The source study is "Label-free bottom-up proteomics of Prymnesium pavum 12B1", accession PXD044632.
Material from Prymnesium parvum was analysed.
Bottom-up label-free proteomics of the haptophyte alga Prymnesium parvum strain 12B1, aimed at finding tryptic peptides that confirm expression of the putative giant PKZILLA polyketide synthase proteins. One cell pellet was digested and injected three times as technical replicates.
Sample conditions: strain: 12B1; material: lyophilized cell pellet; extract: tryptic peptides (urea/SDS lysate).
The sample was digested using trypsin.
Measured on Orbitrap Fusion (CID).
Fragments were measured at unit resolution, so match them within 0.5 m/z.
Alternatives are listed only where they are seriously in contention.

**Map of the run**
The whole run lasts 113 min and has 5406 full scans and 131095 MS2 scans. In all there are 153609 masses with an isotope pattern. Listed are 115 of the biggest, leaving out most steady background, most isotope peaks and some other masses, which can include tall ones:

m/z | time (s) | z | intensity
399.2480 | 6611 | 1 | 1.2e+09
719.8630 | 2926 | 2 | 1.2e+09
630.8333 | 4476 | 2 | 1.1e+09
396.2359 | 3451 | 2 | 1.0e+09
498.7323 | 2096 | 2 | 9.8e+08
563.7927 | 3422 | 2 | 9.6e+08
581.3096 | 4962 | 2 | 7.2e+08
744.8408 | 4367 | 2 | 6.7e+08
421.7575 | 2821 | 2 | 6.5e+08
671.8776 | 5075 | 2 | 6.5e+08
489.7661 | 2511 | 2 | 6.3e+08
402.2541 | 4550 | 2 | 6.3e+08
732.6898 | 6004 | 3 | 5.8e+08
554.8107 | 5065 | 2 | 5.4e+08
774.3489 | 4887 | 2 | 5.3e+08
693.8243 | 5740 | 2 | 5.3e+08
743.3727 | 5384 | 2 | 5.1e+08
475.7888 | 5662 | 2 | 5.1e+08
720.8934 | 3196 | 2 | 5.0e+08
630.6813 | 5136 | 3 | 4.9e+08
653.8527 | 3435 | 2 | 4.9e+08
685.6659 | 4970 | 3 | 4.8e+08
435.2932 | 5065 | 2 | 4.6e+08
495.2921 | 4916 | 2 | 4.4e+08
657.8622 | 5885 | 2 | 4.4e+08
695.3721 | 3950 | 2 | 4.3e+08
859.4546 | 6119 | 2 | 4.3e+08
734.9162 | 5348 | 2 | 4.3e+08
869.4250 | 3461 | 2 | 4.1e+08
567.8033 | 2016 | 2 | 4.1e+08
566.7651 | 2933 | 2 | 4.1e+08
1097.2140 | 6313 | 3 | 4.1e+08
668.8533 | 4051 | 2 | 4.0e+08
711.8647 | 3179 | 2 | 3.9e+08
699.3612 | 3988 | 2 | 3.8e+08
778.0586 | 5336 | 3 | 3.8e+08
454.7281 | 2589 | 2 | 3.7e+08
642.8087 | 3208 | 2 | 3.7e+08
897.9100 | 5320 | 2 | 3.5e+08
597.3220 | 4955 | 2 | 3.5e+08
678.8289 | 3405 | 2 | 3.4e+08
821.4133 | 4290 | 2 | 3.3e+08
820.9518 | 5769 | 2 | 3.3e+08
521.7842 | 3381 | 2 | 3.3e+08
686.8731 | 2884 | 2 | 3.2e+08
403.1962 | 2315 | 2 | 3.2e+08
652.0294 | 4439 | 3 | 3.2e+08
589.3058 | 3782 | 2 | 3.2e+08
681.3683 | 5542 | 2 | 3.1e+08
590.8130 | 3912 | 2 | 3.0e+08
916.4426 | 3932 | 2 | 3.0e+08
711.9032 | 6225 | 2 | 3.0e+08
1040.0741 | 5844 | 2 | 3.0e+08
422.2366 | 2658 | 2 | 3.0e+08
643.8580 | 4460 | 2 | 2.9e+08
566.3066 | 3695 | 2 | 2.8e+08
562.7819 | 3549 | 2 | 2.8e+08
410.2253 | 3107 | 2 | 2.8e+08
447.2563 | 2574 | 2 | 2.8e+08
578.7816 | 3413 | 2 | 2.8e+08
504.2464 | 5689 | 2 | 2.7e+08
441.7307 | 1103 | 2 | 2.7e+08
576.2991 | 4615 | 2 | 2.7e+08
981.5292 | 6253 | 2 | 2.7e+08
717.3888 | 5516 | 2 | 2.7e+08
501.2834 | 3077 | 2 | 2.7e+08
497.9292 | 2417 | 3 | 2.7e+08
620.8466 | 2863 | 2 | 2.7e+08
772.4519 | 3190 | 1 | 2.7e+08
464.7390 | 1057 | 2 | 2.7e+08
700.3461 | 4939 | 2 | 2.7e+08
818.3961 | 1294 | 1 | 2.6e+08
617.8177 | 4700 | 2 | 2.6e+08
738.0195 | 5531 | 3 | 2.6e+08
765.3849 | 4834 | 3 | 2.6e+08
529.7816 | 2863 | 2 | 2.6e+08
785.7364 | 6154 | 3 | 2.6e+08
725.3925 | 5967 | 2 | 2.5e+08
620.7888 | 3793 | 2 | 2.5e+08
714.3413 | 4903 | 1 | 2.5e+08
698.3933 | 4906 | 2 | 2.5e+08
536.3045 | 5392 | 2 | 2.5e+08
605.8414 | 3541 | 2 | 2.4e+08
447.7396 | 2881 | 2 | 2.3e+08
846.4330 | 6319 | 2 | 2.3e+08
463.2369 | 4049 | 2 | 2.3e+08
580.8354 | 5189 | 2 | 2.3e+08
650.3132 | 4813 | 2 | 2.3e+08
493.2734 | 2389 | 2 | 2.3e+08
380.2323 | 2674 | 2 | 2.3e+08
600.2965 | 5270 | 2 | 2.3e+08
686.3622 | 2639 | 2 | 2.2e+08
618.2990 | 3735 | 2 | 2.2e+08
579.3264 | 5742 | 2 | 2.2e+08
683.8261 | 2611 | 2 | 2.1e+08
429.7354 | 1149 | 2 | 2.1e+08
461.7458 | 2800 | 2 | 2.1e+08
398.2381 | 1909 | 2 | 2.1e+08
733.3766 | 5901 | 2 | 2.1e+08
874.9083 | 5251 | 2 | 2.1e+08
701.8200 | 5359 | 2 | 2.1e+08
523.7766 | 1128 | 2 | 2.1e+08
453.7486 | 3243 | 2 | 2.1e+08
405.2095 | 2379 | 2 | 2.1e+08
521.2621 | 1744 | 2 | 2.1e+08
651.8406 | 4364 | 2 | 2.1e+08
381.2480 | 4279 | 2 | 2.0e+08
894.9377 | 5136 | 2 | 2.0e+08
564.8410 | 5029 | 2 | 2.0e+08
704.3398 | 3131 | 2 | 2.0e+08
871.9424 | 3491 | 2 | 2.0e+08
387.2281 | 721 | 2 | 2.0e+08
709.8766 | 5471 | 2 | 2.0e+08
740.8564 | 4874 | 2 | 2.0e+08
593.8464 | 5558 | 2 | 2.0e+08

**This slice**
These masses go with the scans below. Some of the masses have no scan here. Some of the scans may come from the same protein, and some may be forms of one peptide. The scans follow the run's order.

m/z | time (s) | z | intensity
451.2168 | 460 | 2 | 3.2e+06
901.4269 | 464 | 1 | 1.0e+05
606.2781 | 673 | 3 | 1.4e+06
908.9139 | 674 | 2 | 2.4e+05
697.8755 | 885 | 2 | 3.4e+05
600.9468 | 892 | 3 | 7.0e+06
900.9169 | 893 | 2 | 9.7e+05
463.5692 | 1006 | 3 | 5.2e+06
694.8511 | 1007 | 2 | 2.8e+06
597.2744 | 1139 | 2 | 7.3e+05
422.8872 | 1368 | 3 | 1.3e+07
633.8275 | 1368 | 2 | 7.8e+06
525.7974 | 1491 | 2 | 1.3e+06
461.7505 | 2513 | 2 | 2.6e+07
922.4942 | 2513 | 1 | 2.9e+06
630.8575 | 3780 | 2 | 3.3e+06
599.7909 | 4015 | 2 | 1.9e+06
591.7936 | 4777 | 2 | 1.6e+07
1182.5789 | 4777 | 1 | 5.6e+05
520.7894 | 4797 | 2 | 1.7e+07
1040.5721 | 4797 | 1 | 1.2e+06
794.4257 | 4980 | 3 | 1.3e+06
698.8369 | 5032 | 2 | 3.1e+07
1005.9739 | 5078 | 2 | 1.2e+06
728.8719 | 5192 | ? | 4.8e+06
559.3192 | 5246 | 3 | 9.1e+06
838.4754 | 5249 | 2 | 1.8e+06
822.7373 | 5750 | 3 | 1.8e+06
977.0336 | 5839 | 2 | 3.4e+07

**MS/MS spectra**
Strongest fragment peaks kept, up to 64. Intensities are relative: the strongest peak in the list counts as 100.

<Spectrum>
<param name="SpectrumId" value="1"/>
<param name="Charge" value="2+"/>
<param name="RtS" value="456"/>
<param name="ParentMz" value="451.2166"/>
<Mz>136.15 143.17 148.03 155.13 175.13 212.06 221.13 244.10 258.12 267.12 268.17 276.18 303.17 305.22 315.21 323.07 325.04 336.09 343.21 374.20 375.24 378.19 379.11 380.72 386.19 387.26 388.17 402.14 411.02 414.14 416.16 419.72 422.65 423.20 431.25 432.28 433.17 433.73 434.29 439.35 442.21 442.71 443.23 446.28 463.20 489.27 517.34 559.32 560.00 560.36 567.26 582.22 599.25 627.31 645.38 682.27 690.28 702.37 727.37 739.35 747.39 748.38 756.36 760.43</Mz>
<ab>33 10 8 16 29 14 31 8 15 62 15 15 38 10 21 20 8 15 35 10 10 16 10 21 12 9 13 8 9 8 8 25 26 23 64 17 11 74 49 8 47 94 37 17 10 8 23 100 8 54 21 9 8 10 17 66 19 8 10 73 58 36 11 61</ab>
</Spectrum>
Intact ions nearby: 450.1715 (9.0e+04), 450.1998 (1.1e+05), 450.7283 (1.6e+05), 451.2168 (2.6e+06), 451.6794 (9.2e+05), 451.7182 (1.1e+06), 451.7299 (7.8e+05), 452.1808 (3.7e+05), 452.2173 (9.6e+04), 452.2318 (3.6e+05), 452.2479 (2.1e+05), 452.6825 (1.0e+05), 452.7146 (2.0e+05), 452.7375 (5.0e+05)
ID: GPGMQQQR (0.99)
Protein: Polyadenylate-binding protein (AB1Y20_007523, A0AB34IY51)
Labelled peaks:
m/z 155.13: b2
m/z 175.13: y1
m/z 212.06: b3
m/z 303.17: y2
m/z 315.21: a4
m/z 343.21: b4
m/z 374.20: y6^2+
m/z 431.25: y3
m/z 432.28: y3 13C
m/z 442.21: prec-H2O^2+
m/z 559.32: y4
m/z 582.22: b6-NH3
m/z 599.25: b6
m/z 690.28: y5
m/z 727.37: b7
m/z 747.39: y6
m/z 748.38: y6 13C

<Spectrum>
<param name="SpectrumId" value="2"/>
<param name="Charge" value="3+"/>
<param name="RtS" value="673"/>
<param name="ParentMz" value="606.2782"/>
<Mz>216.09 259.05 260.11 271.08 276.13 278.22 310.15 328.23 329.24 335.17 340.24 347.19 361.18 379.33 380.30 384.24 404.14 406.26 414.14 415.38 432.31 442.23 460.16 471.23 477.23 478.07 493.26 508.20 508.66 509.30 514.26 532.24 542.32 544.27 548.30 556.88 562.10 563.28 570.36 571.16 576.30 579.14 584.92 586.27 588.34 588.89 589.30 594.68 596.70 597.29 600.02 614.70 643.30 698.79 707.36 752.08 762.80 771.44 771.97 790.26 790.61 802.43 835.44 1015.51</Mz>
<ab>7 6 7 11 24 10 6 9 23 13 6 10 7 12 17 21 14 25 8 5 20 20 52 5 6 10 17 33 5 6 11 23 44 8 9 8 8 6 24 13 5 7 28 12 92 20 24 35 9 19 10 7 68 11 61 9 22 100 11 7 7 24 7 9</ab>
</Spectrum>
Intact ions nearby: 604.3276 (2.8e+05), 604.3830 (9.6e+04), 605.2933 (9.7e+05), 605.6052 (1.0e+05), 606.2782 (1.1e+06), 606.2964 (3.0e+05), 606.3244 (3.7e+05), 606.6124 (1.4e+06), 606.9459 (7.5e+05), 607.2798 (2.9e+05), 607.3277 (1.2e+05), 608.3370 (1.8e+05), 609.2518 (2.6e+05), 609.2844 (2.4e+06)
ID: M(ox)QQQGGRPQGGQGNMAR (0.99)
Protein: Polyadenylate-binding protein (AB1Y20_007523, A0AB34IY51)
Labelled peaks:
m/z 259.05: b2-NH3
m/z 276.13: b2
m/z 404.14: b3
m/z 460.16: y9^2+
m/z 508.20: y10^2+
m/z 514.26: b4-H2O or b9^2+
m/z 532.24: b4
m/z 548.30: y5
m/z 586.27: y11^2+
m/z 614.70: y12^2+
m/z 643.30: y13^2+
m/z 707.36: y14^2+
m/z 771.44: y15^2+
m/z 790.26: y8
m/z 802.43: b7
m/z 835.44: y16^2+
m/z 1015.51: y10

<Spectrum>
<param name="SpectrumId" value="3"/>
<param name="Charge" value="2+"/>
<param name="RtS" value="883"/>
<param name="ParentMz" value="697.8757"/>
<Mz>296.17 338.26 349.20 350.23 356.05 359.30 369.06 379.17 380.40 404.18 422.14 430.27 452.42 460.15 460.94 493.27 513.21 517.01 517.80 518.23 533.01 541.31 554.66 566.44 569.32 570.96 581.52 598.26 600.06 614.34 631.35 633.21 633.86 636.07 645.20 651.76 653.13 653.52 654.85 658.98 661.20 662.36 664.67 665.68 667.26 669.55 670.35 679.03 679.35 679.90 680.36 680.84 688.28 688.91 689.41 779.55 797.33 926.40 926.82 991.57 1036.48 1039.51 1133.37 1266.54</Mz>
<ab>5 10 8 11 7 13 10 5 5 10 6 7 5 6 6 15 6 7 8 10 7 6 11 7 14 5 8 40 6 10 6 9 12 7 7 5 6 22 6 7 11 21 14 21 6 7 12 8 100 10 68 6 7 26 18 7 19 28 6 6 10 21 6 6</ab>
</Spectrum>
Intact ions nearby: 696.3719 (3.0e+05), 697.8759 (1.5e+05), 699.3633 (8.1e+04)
ID: KNILEQQHTQR (0.99)
Protein: Polyadenylate-binding protein (AB1Y20_007523, A0AB34IY51)
Labelled peaks:
m/z 338.26: b3-H2O
m/z 356.05: b3
m/z 404.18: y3
m/z 541.31: y4
m/z 598.26: b5
m/z 633.86: y10^2+
m/z 688.91: prec-H2O^2+
m/z 797.33: y6
m/z 926.40: y7
m/z 991.57: b8
m/z 1039.51: y8
m/z 1266.54: y10

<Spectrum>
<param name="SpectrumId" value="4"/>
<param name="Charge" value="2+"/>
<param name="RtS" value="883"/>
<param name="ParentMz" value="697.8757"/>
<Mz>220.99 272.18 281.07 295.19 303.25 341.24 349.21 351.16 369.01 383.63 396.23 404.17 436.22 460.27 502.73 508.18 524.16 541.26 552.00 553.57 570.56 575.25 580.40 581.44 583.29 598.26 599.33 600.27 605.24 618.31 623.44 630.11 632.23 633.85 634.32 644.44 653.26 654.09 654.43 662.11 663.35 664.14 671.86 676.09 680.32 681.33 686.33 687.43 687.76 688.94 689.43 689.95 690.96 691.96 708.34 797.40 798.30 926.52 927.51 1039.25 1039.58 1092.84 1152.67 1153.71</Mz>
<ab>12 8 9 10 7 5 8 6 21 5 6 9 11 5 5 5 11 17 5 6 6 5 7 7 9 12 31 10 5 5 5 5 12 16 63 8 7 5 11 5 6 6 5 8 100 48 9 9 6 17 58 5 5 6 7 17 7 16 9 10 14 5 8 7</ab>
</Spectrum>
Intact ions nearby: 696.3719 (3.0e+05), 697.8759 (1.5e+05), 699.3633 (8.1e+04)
Same precursor as scan 3 and at about the same time. Recurring here: that scan's b5, y3, y4, y6, y7, y8 and y10^2+.
ID: KNILEQQHTQR (0.99)
Protein: Polyadenylate-binding protein (AB1Y20_007523, A0AB34IY51)
Labelled peaks:
m/z 303.25: y2
m/z 404.17: y3
m/z 524.16: y4-NH3
m/z 541.26: y4
m/z 580.40: b5-H2O
m/z 598.26: b5
m/z 634.32: y10^2+
m/z 688.94: prec-H2O^2+
m/z 708.34: b6-H2O
m/z 797.40: y6
m/z 798.30: y6 13C
m/z 926.52: y7
m/z 927.51: y7 13C
m/z 1039.58: y8
m/z 1152.67: y9

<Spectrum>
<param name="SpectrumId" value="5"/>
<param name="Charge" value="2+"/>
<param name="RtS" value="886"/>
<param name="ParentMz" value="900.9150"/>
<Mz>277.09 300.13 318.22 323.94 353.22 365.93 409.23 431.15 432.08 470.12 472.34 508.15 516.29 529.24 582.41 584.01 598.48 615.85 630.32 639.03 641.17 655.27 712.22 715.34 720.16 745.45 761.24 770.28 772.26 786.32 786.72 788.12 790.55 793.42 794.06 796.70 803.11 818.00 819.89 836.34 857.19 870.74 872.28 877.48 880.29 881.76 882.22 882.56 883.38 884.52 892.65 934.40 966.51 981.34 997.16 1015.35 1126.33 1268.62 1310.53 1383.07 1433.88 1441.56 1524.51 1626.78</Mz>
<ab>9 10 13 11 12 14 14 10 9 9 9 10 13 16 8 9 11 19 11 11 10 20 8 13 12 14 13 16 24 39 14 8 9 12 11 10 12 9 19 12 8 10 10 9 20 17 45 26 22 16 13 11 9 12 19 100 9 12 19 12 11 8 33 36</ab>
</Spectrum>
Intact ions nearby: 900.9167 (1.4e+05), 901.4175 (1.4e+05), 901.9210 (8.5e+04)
Compared with scan 2, this peptide measures about 16.00 Da lighter. Recurring here: scan 2's y8, y10 and y10^2+. Shifted by that mass: that scan's b4 to 516.29, b7 to 786.32.
ID: MQQQGGRPQGGQGNMAR (0.90)
Protein: Polyadenylate-binding protein (AB1Y20_007523, A0AB34IY51)
Labelled peaks:
m/z 508.15: y10^2+
m/z 516.29: b4
m/z 630.32: b6
m/z 715.34: y7-H2O
m/z 786.32: b7
m/z 790.55: y8
m/z 1015.35: y10
m/z 1268.62: y13-NH3
m/z 1310.53: b13
m/z 1626.78: b16

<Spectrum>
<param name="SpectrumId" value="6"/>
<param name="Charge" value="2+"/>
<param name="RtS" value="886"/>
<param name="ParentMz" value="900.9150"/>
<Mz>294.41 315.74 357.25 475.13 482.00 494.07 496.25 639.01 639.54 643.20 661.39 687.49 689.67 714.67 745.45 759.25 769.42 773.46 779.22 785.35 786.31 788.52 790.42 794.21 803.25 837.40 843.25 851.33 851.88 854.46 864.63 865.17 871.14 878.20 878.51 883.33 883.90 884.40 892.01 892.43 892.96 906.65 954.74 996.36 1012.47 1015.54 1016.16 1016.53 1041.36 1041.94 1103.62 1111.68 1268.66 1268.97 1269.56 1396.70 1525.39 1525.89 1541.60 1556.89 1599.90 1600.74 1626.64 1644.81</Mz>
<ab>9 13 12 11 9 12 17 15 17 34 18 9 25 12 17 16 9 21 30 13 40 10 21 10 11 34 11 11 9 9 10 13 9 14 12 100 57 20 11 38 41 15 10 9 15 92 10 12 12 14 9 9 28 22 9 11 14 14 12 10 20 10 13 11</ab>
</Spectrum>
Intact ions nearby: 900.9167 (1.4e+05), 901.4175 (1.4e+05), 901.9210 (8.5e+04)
The same precursor as scan 5 and at about the same time. Shared peaks include that scan's b7, b16, y8 and y10.
ID: MQQQGGRPQGGQGNMAR (0.90)
Protein: Polyadenylate-binding protein (AB1Y20_007523, A0AB34IY51)
Labelled peaks:
m/z 643.20: y13^2+
m/z 769.42: b7-NH3
m/z 773.46: y8-NH3
m/z 786.31: b7
m/z 790.42: y8
m/z 883.33: b8
m/z 892.01: prec-H2O^2+
m/z 1015.54: y10
m/z 1268.66: y13-NH3
m/z 1396.70: y14-NH3 or a14
m/z 1541.60: y15
m/z 1626.64: b16

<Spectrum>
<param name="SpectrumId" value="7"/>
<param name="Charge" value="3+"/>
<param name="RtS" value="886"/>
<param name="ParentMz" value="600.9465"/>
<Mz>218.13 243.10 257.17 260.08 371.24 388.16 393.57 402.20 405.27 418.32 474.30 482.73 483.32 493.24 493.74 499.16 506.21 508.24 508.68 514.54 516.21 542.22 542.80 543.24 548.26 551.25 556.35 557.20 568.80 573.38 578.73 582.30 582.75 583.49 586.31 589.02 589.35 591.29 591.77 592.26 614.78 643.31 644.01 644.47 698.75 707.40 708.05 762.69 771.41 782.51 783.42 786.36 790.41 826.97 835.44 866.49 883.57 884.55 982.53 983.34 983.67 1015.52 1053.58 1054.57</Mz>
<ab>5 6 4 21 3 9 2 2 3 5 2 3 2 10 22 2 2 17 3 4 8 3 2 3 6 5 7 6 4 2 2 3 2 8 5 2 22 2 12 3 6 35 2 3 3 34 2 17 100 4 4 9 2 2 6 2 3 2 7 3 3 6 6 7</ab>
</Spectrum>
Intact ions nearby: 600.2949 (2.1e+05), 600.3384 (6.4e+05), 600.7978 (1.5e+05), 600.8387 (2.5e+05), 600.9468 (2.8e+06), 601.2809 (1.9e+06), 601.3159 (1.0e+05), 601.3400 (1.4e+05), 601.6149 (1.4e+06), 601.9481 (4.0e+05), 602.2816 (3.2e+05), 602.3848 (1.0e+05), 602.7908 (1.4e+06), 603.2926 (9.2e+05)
The same neutral mass as scan 5, in a different charge state and at about the same time. The peaks in common include scan 5's b4, b7, y8, y10 and y10^2+.
ID: MQQQGGRPQGGQGNMAR (0.99)
Protein: Polyadenylate-binding protein (AB1Y20_007523, A0AB34IY51)
Labelled peaks:
m/z 243.10: b2-NH3
m/z 260.08: b2
m/z 388.16: b3
m/z 506.21: b9^2+
m/z 508.24: y10^2+
m/z 516.21: b4
m/z 548.26: y5
m/z 573.38: b5
m/z 586.31: y11^2+
m/z 614.78: y12^2+
m/z 643.31: y13^2+
m/z 707.40: y14^2+
m/z 771.41: y15^2+
m/z 786.36: b7
m/z 790.41: y8
m/z 835.44: y16^2+
m/z 1015.52: y10

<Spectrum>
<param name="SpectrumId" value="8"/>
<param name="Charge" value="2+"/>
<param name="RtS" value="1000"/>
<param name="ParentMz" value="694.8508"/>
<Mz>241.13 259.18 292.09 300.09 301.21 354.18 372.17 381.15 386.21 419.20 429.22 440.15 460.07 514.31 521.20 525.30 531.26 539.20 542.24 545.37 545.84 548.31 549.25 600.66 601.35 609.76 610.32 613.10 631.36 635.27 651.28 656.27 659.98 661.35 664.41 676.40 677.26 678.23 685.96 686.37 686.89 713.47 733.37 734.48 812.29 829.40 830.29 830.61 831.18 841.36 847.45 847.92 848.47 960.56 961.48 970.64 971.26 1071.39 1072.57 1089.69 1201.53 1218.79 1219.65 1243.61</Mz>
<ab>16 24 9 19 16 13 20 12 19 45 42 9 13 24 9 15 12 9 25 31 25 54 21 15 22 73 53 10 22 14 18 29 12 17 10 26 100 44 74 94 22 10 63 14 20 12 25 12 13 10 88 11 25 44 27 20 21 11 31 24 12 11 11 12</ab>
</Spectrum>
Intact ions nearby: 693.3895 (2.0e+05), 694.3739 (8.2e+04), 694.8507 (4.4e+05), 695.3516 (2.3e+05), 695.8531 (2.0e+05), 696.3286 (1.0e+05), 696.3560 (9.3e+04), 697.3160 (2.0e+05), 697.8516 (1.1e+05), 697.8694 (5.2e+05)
ID: AVEELNGKETNGK (0.99)
Protein: Polyadenylate-binding protein (AB1Y20_007523, A0AB34IY51)
Labelled peaks:
m/z 300.09: b3
m/z 419.20: y4
m/z 429.22: b4
m/z 514.31: a5
m/z 531.26: y5-NH3
m/z 542.24: b5
m/z 545.37: y10^2+
m/z 548.31: y5
m/z 549.25: y5 13C
m/z 609.76: y11^2+
m/z 656.27: b6
m/z 676.40: y6
m/z 685.96: prec-H2O^2+
m/z 713.47: b7
m/z 733.37: y7
m/z 734.48: y7 13C
m/z 829.40: y8-H2O
m/z 841.36: b8
m/z 847.45: y8
m/z 960.56: y9
m/z 961.48: y9 13C
m/z 970.64: b9
m/z 1072.57: y10-NH3
m/z 1089.69: y10

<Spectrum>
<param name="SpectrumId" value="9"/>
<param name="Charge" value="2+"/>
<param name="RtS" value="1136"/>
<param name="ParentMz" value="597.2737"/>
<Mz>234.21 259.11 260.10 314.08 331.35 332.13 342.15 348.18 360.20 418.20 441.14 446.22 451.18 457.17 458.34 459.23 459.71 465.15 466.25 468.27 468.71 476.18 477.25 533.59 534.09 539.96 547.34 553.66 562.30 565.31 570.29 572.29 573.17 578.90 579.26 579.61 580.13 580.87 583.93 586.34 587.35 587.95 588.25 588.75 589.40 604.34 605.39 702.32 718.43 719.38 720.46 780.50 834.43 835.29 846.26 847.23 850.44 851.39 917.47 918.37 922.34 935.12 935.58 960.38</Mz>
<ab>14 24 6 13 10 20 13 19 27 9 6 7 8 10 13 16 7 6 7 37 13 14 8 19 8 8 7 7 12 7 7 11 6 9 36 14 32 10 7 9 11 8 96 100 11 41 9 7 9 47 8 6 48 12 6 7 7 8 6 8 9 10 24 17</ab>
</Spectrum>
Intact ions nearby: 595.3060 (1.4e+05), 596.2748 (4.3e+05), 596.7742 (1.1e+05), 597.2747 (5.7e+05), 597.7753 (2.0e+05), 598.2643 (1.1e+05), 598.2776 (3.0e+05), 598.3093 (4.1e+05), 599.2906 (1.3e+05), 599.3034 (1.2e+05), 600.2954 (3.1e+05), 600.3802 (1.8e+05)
ID: (fo)-VMTDDKQNSK (0.85)
Protein: Polyadenylate-binding protein (AB1Y20_007523, A0AB34IY51)
Labelled peaks:
m/z 234.21: y2
m/z 259.11: b2
m/z 332.13: a3
m/z 342.15: b3-H2O
m/z 348.18: y3
m/z 360.20: b3
m/z 457.17: b4-H2O
m/z 459.23: y4-NH3 or y8-H2O^2+
m/z 468.27: y8^2+
m/z 476.18: y4
m/z 572.29: b5-H2O
m/z 586.34: y5-H2O
m/z 587.35: y5-NH3
m/z 588.75: prec-H2O^2+
m/z 604.34: y5
m/z 605.39: y5 13C
m/z 702.32: y6-NH3
m/z 718.43: b6
m/z 719.38: y6
m/z 720.46: y6 13C
m/z 834.43: y7
m/z 835.29: y7 13C
m/z 846.26: b7
m/z 917.47: y8-H2O
m/z 918.37: y8-NH3
m/z 935.58: y8
m/z 960.38: b8

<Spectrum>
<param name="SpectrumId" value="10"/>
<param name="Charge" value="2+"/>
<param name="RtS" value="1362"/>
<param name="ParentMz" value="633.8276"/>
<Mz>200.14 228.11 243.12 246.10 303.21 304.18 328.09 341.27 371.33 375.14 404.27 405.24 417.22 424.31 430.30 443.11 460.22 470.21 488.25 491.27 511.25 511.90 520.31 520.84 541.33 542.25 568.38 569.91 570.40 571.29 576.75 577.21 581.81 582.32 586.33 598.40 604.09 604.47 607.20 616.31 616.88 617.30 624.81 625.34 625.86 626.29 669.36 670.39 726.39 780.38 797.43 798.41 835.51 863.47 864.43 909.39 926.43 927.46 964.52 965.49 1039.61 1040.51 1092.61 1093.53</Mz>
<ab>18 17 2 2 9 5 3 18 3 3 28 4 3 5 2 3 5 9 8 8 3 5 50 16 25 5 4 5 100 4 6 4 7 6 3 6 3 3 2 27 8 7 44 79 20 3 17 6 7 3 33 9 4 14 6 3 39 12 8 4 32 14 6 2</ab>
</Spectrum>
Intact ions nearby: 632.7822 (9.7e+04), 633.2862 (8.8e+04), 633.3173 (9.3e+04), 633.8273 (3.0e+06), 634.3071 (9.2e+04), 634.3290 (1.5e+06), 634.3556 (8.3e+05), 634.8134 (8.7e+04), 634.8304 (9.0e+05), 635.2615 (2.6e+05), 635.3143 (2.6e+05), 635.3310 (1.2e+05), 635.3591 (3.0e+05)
Compared with scan 3, this peptide measures about 128.10 Da lighter. Shared peaks include scan 3's y3, y4, y6, y7 and y8. Shifted by that mass: that scan's b3 to 228.11 (b2 here), b5 to 470.21 (b4 here), b8 to 863.47 (b7 here).
ID: NILEQQHTQR (0.99)
Protein: Polyadenylate-binding protein (AB1Y20_007523, A0AB34IY51)
Labelled peaks:
m/z 200.14: a2
m/z 228.11: b2
m/z 303.21: y2
m/z 341.27: b3
m/z 404.27: y3
m/z 405.24: y3 13C
m/z 470.21: b4
m/z 520.31: y8^2+
m/z 541.33: y4
m/z 542.25: y4 13C
m/z 570.40: a5
m/z 598.40: b5
m/z 624.81: prec-H2O^2+
m/z 669.36: y5
m/z 670.39: y5 13C
m/z 726.39: b6
m/z 780.38: y6-NH3
m/z 797.43: y6
m/z 798.41: y6 13C
m/z 835.51: a7
m/z 863.47: b7
m/z 864.43: b7 13C
m/z 909.39: y7-NH3
m/z 926.43: y7
m/z 927.46: y7 13C
m/z 964.52: b8
m/z 965.49: b8 13C
m/z 1039.61: y8
m/z 1040.51: y8 13C
m/z 1092.61: b9
m/z 1093.53: b9 13C

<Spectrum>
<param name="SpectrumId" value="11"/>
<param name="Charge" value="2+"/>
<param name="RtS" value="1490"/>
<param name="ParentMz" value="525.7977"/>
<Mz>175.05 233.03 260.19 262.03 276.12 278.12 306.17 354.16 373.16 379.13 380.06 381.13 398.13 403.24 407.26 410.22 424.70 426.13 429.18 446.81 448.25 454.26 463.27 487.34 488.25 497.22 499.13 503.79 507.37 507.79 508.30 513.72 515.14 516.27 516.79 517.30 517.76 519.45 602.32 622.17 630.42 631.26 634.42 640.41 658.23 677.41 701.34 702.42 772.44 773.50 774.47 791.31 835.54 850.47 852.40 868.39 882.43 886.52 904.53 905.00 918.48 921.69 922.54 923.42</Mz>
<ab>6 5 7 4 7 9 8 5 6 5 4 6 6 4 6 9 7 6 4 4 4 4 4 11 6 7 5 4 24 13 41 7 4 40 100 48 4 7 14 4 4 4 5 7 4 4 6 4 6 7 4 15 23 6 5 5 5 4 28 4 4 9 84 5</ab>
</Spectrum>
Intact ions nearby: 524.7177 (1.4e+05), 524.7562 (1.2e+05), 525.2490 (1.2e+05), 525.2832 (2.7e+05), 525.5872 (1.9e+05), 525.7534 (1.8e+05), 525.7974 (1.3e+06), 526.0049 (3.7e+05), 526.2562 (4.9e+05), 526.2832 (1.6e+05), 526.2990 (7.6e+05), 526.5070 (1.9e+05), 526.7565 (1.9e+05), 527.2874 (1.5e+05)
ID: KSGTGNVFIK (0.99)
Protein: Polyadenylate-binding protein (AB1Y20_007523, A0AB34IY51)
Labelled peaks:
m/z 260.19: y2
m/z 403.24: a5
m/z 407.26: y3
m/z 516.79: prec-H2O^2+
m/z 677.41: y6
m/z 773.50: b8-H2O
m/z 791.31: b8
m/z 835.54: y8
m/z 886.52: b9-H2O
m/z 904.53: b9
m/z 922.54: y9
m/z 923.42: y9 13C

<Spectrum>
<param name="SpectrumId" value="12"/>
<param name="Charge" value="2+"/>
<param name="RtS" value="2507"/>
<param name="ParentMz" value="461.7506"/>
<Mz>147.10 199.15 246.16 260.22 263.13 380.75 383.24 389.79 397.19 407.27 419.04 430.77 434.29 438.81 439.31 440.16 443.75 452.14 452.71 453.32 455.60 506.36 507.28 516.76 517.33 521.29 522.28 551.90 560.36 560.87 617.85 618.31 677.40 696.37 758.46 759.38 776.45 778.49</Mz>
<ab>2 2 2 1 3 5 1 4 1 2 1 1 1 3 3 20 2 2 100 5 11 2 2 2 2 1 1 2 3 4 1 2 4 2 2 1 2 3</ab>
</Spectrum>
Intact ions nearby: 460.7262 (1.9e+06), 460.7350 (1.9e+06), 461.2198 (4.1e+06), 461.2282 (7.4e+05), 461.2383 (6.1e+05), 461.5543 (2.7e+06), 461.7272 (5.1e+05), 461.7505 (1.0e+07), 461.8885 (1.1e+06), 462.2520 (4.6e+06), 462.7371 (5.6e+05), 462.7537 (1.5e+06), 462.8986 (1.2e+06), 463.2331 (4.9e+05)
ID: SGTGNVFIK (0.99)
Protein: Polyadenylate-binding protein (AB1Y20_007523, A0AB34IY51)
Labelled peaks:
m/z 380.75: y7-H2O^2+
m/z 389.79: y7^2+
m/z 452.71: prec-H2O^2+
m/z 506.36: y4
m/z 677.40: y6
m/z 778.49: y7

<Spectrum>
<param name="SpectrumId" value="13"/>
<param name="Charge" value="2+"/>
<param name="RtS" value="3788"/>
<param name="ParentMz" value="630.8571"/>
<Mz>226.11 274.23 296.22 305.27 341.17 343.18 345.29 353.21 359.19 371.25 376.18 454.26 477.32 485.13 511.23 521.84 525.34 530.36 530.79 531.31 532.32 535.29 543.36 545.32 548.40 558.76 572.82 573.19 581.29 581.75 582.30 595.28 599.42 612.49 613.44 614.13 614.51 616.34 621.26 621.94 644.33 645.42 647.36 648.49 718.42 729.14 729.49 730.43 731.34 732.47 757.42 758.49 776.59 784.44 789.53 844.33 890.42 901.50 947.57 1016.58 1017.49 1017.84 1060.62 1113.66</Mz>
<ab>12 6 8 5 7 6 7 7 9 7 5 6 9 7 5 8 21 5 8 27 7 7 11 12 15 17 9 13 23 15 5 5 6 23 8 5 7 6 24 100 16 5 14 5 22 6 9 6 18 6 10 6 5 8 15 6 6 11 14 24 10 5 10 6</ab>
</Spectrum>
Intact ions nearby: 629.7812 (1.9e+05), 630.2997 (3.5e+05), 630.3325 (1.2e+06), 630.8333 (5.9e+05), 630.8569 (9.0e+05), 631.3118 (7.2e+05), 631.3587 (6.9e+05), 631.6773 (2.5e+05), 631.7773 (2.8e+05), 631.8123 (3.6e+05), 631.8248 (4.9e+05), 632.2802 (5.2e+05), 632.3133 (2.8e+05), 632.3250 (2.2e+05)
ID: ISLGTAAVATAASK (0.99)
Protein: Uncharacterized protein (AB1Y20_014066, A0AB34IGW4)
Labelled peaks:
m/z 296.22: b3-H2O
m/z 305.27: y3
m/z 343.18: a4
m/z 353.21: b4-H2O
m/z 359.19: y4-NH3
m/z 371.25: b4
m/z 376.18: y4
m/z 454.26: b5-H2O
m/z 477.32: y5
m/z 525.34: b6-H2O
m/z 530.36: y6-H2O
m/z 530.79: y12^2+
m/z 543.36: b6
m/z 548.40: y6
m/z 621.94: prec-H2O^2+
m/z 647.36: y7
m/z 648.49: y7 13C
m/z 718.42: y8
m/z 784.44: b9
m/z 789.53: y9
m/z 947.57: y11
m/z 1060.62: y12

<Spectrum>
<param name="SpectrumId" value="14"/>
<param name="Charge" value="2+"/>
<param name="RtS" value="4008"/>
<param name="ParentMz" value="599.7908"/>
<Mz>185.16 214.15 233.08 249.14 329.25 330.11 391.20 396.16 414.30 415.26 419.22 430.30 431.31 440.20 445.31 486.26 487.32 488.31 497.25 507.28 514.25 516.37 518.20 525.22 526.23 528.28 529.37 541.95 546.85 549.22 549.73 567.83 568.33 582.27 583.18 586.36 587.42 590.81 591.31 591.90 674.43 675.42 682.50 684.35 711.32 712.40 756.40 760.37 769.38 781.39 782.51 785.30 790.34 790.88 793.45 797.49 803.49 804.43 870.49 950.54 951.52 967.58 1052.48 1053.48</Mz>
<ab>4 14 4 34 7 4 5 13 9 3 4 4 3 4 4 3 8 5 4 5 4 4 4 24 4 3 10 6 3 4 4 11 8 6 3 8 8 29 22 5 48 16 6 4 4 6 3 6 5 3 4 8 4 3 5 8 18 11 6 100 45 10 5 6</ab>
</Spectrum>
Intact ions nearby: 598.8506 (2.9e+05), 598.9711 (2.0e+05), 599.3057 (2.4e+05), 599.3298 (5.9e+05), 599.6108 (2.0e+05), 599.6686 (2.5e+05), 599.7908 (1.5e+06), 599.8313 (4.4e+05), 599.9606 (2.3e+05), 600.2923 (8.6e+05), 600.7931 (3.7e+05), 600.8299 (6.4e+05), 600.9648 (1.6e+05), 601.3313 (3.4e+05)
ID: TM(ox)FEPYGPIK (0.99)
Protein: Polyadenylate-binding protein (AB1Y20_007523, A0AB34IY51)
Labelled peaks:
m/z 249.14: b2
m/z 396.16: b3
m/z 414.30: y4
m/z 415.26: y4 13C
m/z 497.25: a4
m/z 507.28: b4-H2O
m/z 525.22: b4
m/z 526.23: b4 13C
m/z 590.81: prec-H2O^2+
m/z 674.43: y6
m/z 675.42: y6 13C
m/z 785.30: b6
m/z 803.49: y7
m/z 804.43: y7 13C
m/z 950.54: y8
m/z 951.52: y8 13C
m/z 1052.48: b9

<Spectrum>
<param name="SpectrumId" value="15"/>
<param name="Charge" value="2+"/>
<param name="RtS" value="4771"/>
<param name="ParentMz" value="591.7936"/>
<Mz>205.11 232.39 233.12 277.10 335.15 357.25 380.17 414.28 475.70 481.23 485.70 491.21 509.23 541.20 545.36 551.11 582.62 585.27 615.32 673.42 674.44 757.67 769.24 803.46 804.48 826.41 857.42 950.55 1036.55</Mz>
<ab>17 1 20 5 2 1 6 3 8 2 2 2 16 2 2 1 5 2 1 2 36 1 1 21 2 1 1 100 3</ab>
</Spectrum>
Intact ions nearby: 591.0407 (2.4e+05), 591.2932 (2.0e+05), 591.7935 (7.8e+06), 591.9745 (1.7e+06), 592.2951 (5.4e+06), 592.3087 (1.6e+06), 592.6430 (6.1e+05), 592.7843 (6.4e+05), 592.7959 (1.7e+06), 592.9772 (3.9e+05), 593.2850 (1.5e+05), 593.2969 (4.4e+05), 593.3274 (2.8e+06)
Compared with scan 14, the neutral mass is about 15.99 Da lighter. Shared peaks include scan 14's y4, y6, y7 and y8. Moved by the same mass: scan 14's b2 to 233.12, b3 to 380.17, b4 to 509.23, b9 to 1036.55.
ID: TMFEPYGPIK (0.99)
Protein: Polyadenylate-binding protein (AB1Y20_007523, A0AB34IY51)
Labelled peaks:
m/z 205.11: a2
m/z 233.12: b2
m/z 357.25: y3
m/z 380.17: b3
m/z 414.28: y4
m/z 475.70: y8^2+
m/z 491.21: b4-H2O
m/z 509.23: b4
m/z 582.62: prec-H2O^2+
m/z 674.44: y6
m/z 803.46: y7
m/z 804.48: y7 13C
m/z 826.41: b7
m/z 950.55: y8
m/z 1036.55: b9

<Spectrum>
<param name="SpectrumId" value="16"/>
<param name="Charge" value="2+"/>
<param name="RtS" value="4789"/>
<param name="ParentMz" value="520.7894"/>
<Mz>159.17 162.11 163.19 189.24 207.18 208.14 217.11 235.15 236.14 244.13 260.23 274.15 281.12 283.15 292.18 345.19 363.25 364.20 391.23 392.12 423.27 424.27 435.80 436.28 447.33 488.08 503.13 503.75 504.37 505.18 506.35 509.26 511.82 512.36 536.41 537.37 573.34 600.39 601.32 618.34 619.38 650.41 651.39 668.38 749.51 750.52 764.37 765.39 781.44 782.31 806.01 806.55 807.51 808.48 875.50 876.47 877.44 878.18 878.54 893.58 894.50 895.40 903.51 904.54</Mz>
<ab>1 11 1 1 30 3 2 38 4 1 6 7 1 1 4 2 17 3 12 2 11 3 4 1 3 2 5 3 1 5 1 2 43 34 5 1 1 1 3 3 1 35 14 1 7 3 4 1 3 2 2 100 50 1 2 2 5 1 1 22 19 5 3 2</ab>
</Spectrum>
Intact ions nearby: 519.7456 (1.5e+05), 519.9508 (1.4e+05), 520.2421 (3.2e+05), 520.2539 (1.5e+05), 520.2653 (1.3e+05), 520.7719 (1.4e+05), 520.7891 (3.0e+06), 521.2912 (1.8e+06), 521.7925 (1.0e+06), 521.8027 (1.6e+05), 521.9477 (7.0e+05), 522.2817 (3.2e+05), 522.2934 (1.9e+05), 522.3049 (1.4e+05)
ID: FSGVNLYIK (0.99)
Protein: Polyadenylate-binding protein (AB1Y20_007523, A0AB34IY51)
Labelled peaks:
m/z 207.18: a2
m/z 217.11: b2-H2O
m/z 235.15: b2
m/z 260.23: y2
m/z 274.15: b3-H2O
m/z 292.18: b3
m/z 363.25: a4
m/z 391.23: b4
m/z 392.12: b4 13C
m/z 423.27: y3
m/z 424.27: y3 13C
m/z 447.33: y8^2+
m/z 505.18: b5
m/z 506.35: b5 13C
m/z 511.82: prec-H2O^2+
m/z 536.41: y4
m/z 537.37: y4 13C
m/z 601.32: b6-NH3
m/z 618.34: b6
m/z 619.38: b6 13C
m/z 650.41: y5
m/z 651.39: y5 13C
m/z 749.51: y6
m/z 750.52: y6 13C
m/z 764.37: b7-NH3
m/z 765.39: b7-NH3 13C
m/z 781.44: b7
m/z 782.31: b7 13C
m/z 806.55: y7
m/z 807.51: y7 13C
m/z 877.44: b8-NH3
m/z 893.58: y8

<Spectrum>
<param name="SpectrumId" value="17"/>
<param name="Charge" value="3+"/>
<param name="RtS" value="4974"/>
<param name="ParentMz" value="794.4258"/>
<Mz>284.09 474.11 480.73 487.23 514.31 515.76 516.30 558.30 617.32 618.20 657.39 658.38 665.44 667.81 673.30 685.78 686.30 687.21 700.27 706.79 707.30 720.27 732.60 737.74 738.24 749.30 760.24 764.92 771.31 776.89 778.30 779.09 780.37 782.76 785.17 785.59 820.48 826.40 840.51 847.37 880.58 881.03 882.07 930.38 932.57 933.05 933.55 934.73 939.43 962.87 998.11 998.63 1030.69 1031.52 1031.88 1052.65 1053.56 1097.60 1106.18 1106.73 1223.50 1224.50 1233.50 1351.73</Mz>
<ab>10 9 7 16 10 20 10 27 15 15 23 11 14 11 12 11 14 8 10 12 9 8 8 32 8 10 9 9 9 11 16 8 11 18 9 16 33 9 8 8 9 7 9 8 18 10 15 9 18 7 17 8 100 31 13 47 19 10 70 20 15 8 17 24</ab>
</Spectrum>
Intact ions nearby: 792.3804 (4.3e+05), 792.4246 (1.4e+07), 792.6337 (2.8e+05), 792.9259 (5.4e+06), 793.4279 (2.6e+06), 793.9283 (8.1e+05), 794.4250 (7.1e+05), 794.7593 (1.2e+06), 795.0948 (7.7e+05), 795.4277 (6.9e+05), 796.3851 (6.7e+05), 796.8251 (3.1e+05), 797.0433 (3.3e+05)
ID: AVSEMNGHLLGNKPLYVALAQR (0.99)
Protein: Polyadenylate-binding protein (AB1Y20_007523, A0AB34IY51)
Labelled peaks:
m/z 487.23: y4
m/z 558.30: y5
m/z 657.39: y6
m/z 658.38: y6 13C
m/z 665.44: y12^2+
m/z 737.74: y20^3+
m/z 820.48: y7
m/z 826.40: b8
m/z 847.37: y15^2+
m/z 932.57: y17^2+
m/z 933.55: y8
m/z 934.73: y8 13C
m/z 939.43: b9
m/z 998.11: y18^2+
m/z 1030.69: y9
m/z 1031.52: y9 13C
m/z 1052.65: b10
m/z 1053.56: b10 13C
m/z 1106.18: y20^2+
m/z 1223.50: b12
m/z 1224.50: b12 13C
m/z 1351.73: b13

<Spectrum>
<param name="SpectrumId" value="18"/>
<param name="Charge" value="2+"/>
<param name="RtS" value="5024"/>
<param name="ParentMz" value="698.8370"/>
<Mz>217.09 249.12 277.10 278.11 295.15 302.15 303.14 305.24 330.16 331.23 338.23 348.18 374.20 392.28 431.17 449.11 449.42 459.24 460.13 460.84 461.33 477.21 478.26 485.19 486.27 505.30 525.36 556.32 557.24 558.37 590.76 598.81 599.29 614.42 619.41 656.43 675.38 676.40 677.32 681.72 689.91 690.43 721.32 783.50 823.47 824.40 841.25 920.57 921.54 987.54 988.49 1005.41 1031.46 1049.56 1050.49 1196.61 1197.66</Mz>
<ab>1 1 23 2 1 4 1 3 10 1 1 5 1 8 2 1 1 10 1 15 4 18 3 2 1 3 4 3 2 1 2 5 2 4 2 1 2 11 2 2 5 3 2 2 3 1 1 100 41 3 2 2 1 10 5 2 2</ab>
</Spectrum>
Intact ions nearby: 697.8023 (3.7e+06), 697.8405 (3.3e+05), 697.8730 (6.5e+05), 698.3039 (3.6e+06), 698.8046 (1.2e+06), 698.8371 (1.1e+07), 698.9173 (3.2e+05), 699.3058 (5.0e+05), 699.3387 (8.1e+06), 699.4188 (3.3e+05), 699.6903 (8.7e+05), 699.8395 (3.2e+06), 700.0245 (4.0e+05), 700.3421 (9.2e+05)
ID: EAFEPFGNISSAK (0.99)
Protein: Polyadenylate-binding protein (AB1Y20_007523, A0AB34IY51)
Labelled peaks:
m/z 305.24: y3
m/z 330.16: b3-H2O
m/z 348.18: b3
m/z 392.28: y4
m/z 459.24: b4-H2O
m/z 460.13: b4-H2O 13C
m/z 460.84: y9^2+
m/z 477.21: b4
m/z 478.26: b4 13C
m/z 505.30: y5
m/z 525.36: y10^2+
m/z 556.32: b5-H2O
m/z 598.81: y11^2+
m/z 676.40: y7
m/z 677.32: y7 13C
m/z 689.91: prec-H2O^2+
m/z 721.32: b6
m/z 823.47: y8
m/z 824.40: y8 13C
m/z 920.57: y9
m/z 921.54: y9 13C
m/z 987.54: b9-H2O
m/z 1049.56: y10
m/z 1050.49: y10 13C
m/z 1196.61: y11
m/z 1197.66: y11 13C

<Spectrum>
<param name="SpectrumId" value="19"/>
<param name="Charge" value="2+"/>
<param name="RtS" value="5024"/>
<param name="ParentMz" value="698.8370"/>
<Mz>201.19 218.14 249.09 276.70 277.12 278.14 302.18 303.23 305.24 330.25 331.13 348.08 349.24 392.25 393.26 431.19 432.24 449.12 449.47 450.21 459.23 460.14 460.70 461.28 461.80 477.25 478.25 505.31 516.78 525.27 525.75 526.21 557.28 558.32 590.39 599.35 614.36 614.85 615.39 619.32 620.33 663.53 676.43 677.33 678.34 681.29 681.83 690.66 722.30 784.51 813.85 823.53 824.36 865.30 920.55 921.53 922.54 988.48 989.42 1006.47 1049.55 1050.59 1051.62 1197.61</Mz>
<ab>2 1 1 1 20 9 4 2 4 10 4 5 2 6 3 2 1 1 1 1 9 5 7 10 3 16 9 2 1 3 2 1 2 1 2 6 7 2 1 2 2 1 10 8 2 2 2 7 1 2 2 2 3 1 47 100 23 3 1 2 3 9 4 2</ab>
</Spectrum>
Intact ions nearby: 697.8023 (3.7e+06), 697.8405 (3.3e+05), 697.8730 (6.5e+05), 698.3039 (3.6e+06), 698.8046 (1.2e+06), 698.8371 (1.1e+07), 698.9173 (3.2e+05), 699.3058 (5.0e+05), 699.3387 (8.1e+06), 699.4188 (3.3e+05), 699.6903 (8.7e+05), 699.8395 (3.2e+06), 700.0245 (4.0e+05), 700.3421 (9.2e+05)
Same precursor as scan 18 and at about the same time. The peaks in common include scan 18's y4, y5, y7, y8, y9, y9^2+, y10 and y10^2+.
ID: EAFEPFGNISSAK (0.99)
Protein: Polyadenylate-binding protein (AB1Y20_007523, A0AB34IY51)
Labelled peaks:
m/z 305.24: y3
m/z 330.25: b3-H2O
m/z 348.08: b3
m/z 392.25: y4
m/z 459.23: b4-H2O
m/z 460.70: y9^2+
m/z 477.25: b4
m/z 505.31: y5
m/z 525.27: y10^2+
m/z 676.43: y7
m/z 823.53: y8
m/z 920.55: y9
m/z 988.48: b9-NH3
m/z 989.42: b9-NH3 13C
m/z 1049.55: y10

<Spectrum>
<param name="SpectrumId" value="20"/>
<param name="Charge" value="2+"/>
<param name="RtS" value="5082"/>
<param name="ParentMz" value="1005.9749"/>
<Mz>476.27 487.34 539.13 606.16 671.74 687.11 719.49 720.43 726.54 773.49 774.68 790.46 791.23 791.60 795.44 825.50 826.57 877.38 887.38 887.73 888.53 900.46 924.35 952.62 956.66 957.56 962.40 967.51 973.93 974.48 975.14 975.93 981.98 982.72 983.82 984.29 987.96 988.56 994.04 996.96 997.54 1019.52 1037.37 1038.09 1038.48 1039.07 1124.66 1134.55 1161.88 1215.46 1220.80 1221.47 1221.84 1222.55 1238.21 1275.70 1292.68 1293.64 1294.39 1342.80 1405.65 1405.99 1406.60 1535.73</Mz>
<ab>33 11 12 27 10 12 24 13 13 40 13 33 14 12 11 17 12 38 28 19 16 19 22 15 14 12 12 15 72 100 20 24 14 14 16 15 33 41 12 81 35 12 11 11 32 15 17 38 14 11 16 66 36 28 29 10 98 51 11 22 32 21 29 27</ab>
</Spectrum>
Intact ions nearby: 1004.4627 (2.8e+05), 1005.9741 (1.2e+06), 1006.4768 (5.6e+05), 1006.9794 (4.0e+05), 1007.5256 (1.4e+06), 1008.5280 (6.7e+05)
ID: M(ox)ESEILASC(cam)SNPSIMVVK (0.90)
Protein: Uncharacterized protein (AB1Y20_014066, A0AB34IGW4)
Labelled peaks:
m/z 476.27: y4
m/z 606.16: b5
m/z 719.49: b6
m/z 720.43: b6 13C
m/z 773.49: y7
m/z 774.68: y7 13C
m/z 790.46: b7
m/z 877.38: b8
m/z 887.38: y8
m/z 974.48: y9
m/z 996.96: prec-H2O^2+
m/z 1019.52: b9-H2O
m/z 1037.37: b9
m/z 1134.55: y10
m/z 1221.47: y11
m/z 1292.68: y12
m/z 1293.64: y12 13C
m/z 1405.65: y13
m/z 1535.73: b14

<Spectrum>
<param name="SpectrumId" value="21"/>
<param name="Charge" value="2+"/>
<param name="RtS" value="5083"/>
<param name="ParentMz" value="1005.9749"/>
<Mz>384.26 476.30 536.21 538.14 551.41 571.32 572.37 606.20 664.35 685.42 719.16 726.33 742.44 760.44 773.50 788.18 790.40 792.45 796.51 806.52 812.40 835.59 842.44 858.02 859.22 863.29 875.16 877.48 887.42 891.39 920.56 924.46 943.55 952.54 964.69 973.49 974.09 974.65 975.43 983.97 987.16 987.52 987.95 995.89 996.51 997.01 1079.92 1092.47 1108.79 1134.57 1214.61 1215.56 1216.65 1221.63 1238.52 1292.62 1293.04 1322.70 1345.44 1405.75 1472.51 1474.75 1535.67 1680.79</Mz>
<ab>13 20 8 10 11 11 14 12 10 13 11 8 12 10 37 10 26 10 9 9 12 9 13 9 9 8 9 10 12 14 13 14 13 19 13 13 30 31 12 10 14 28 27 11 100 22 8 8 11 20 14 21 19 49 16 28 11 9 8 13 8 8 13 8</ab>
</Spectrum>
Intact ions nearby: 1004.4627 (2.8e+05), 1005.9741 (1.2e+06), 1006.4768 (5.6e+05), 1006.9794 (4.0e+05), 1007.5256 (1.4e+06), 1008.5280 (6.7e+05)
The same precursor as scan 20 and at about the same time. Recurring here: scan 20's y4, y7, y8, y9, y10, y11, y12 and y13.
ID: M(ox)ESEILASC(cam)SNPSIMVVK (0.90)
Protein: Uncharacterized protein (AB1Y20_014066, A0AB34IGW4)
Labelled peaks:
m/z 476.30: y4
m/z 571.32: y5-H2O
m/z 572.37: y5-NH3
m/z 606.20: b5
m/z 773.50: y7
m/z 790.40: b7
m/z 877.48: b8
m/z 887.42: y8
m/z 974.65: y9
m/z 996.51: prec-H2O^2+
m/z 1134.57: y10
m/z 1221.63: y11
m/z 1238.52: b11
m/z 1292.62: y12
m/z 1405.75: y13
m/z 1535.67: b14

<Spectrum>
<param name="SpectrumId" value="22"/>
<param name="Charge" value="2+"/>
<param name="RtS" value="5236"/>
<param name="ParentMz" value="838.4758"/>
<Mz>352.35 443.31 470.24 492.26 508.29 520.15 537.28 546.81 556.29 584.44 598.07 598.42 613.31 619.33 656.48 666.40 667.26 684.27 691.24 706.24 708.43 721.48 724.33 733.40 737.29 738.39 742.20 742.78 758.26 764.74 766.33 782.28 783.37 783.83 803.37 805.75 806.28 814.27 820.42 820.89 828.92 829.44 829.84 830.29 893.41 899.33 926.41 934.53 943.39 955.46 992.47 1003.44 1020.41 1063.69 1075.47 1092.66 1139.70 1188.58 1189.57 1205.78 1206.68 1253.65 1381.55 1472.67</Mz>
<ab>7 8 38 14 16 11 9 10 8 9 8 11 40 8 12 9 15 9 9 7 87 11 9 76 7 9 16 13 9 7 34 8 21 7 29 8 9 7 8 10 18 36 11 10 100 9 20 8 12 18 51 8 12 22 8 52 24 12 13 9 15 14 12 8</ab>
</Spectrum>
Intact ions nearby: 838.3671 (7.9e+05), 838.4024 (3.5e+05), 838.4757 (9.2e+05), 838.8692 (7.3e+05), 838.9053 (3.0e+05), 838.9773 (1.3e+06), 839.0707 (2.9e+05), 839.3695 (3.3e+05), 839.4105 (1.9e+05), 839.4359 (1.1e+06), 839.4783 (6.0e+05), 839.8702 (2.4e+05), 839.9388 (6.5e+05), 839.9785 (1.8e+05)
ID: LFPLIHNVEPQLAGK (0.99)
Protein: Polyadenylate-binding protein (AB1Y20_007523, A0AB34IY51)
Labelled peaks:
m/z 443.31: a4
m/z 546.81: y10^2+
m/z 556.29: a5
m/z 584.44: b5
m/z 613.31: y6
m/z 708.43: y13^2+
m/z 721.48: b6
m/z 724.33: y7-H2O
m/z 737.29: b13^2+
m/z 742.20: y7
m/z 782.28: y14^2+
m/z 829.44: prec-H2O^2+
m/z 934.53: b8
m/z 955.46: y9
m/z 1063.69: b9
m/z 1075.47: y10-NH3
m/z 1092.66: y10
m/z 1188.58: y11-NH3
m/z 1205.78: y11
m/z 1472.67: b13

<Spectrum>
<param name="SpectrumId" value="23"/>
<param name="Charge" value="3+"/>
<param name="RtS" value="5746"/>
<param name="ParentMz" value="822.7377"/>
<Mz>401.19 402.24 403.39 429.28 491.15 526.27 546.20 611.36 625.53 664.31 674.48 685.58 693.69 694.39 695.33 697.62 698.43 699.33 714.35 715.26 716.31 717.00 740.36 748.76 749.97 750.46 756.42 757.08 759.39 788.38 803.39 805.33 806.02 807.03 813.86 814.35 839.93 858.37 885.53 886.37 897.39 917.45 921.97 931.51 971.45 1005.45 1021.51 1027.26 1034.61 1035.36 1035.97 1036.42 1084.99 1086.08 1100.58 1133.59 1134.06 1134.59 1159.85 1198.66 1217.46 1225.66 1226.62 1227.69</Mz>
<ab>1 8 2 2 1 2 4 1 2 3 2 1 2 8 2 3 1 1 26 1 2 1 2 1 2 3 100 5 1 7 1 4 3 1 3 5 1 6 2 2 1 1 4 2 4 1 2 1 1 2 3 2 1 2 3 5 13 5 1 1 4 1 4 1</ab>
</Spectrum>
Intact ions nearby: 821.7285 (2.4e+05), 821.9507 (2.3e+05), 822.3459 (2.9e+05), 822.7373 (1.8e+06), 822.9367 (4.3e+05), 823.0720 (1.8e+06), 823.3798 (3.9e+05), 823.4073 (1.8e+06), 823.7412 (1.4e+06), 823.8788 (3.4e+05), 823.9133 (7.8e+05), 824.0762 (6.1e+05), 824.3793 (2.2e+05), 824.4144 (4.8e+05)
ID: SLPVEVDDDGLKTM(ox)FEPYGPIK (0.90)
Protein: Polyadenylate-binding protein (AB1Y20_007523, A0AB34IY51)
Labelled peaks:
m/z 402.24: y7^2+
m/z 756.42: y20^3+
m/z 1035.36: y18^2+
m/z 1133.59: y20^2+

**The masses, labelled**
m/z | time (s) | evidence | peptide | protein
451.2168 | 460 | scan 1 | GPGMQQQR | Polyadenylate-binding protein (A0AB34IY51)
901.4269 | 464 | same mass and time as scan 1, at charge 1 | GPGMQQQR | Polyadenylate-binding protein (A0AB34IY51)
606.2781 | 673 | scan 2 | M(ox)QQQGGRPQGGQGNMAR | Polyadenylate-binding protein (A0AB34IY51)
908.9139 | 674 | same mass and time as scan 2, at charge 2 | M(ox)QQQGGRPQGGQGNMAR | Polyadenylate-binding protein (A0AB34IY51)
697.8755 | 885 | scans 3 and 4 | KNILEQQHTQR | Polyadenylate-binding protein (A0AB34IY51)
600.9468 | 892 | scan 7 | MQQQGGRPQGGQGNMAR | Polyadenylate-binding protein (A0AB34IY51)
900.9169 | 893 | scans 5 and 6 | MQQQGGRPQGGQGNMAR | Polyadenylate-binding protein (A0AB34IY51)
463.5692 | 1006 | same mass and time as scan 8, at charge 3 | AVEELNGKETNGK | Polyadenylate-binding protein (A0AB34IY51)
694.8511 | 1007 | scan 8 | AVEELNGKETNGK | Polyadenylate-binding protein (A0AB34IY51)
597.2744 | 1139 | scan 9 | (fo)-VMTDDKQNSK | Polyadenylate-binding protein (A0AB34IY51)
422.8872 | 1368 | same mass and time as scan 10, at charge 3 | NILEQQHTQR | Polyadenylate-binding protein (A0AB34IY51)
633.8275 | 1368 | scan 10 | NILEQQHTQR | Polyadenylate-binding protein (A0AB34IY51)
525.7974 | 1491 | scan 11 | KSGTGNVFIK | Polyadenylate-binding protein (A0AB34IY51)
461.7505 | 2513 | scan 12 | SGTGNVFIK | Polyadenylate-binding protein (A0AB34IY51)
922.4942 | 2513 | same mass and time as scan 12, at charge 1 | SGTGNVFIK | Polyadenylate-binding protein (A0AB34IY51)
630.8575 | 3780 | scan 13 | ISLGTAAVATAASK | Uncharacterized protein (A0AB34IGW4)
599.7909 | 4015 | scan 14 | TM(ox)FEPYGPIK | Polyadenylate-binding protein (A0AB34IY51)
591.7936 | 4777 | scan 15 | TMFEPYGPIK | Polyadenylate-binding protein (A0AB34IY51)
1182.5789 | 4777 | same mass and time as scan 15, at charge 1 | TMFEPYGPIK | Polyadenylate-binding protein (A0AB34IY51)
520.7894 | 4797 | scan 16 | FSGVNLYIK | Polyadenylate-binding protein (A0AB34IY51)
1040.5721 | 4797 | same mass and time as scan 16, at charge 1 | FSGVNLYIK | Polyadenylate-binding protein (A0AB34IY51)
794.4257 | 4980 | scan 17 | AVSEMNGHLLGNKPLYVALAQR | Polyadenylate-binding protein (A0AB34IY51)
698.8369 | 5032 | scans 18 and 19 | EAFEPFGNISSAK | Polyadenylate-binding protein (A0AB34IY51)
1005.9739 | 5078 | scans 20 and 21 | M(ox)ESEILASC(cam)SNPSIMVVK | Uncharacterized protein (A0AB34IGW4)
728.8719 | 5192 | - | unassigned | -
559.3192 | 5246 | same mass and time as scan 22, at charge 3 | LFPLIHNVEPQLAGK | Polyadenylate-binding protein (A0AB34IY51)
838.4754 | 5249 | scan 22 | LFPLIHNVEPQLAGK | Polyadenylate-binding protein (A0AB34IY51)
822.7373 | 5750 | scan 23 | SLPVEVDDDGLKTM(ox)FEPYGPIK | Polyadenylate-binding protein (A0AB34IY51)
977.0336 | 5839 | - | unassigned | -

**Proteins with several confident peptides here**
- Scans 1, 2, 3, 4, 5, 6, 7, 8, 9, 10, 11, 12, 14, 15, 16, 17, 18, 19, 22 and 23: 14 peptides of Polyadenylate-binding protein (AB1Y20_007523, A0AB34IY51). These scans cover residues 92-101, 195-216, 245-257, 289-297, 310-332, 348-369, 374-384, 461-477, 483-490 and 572-586 of its 631 residues.
- Scans 13, 20 and 21: 2 peptides of Uncharacterized protein (AB1Y20_014066, A0AB34IGW4). These scans cover residues 168-181 and 257-274 of its 303 residues.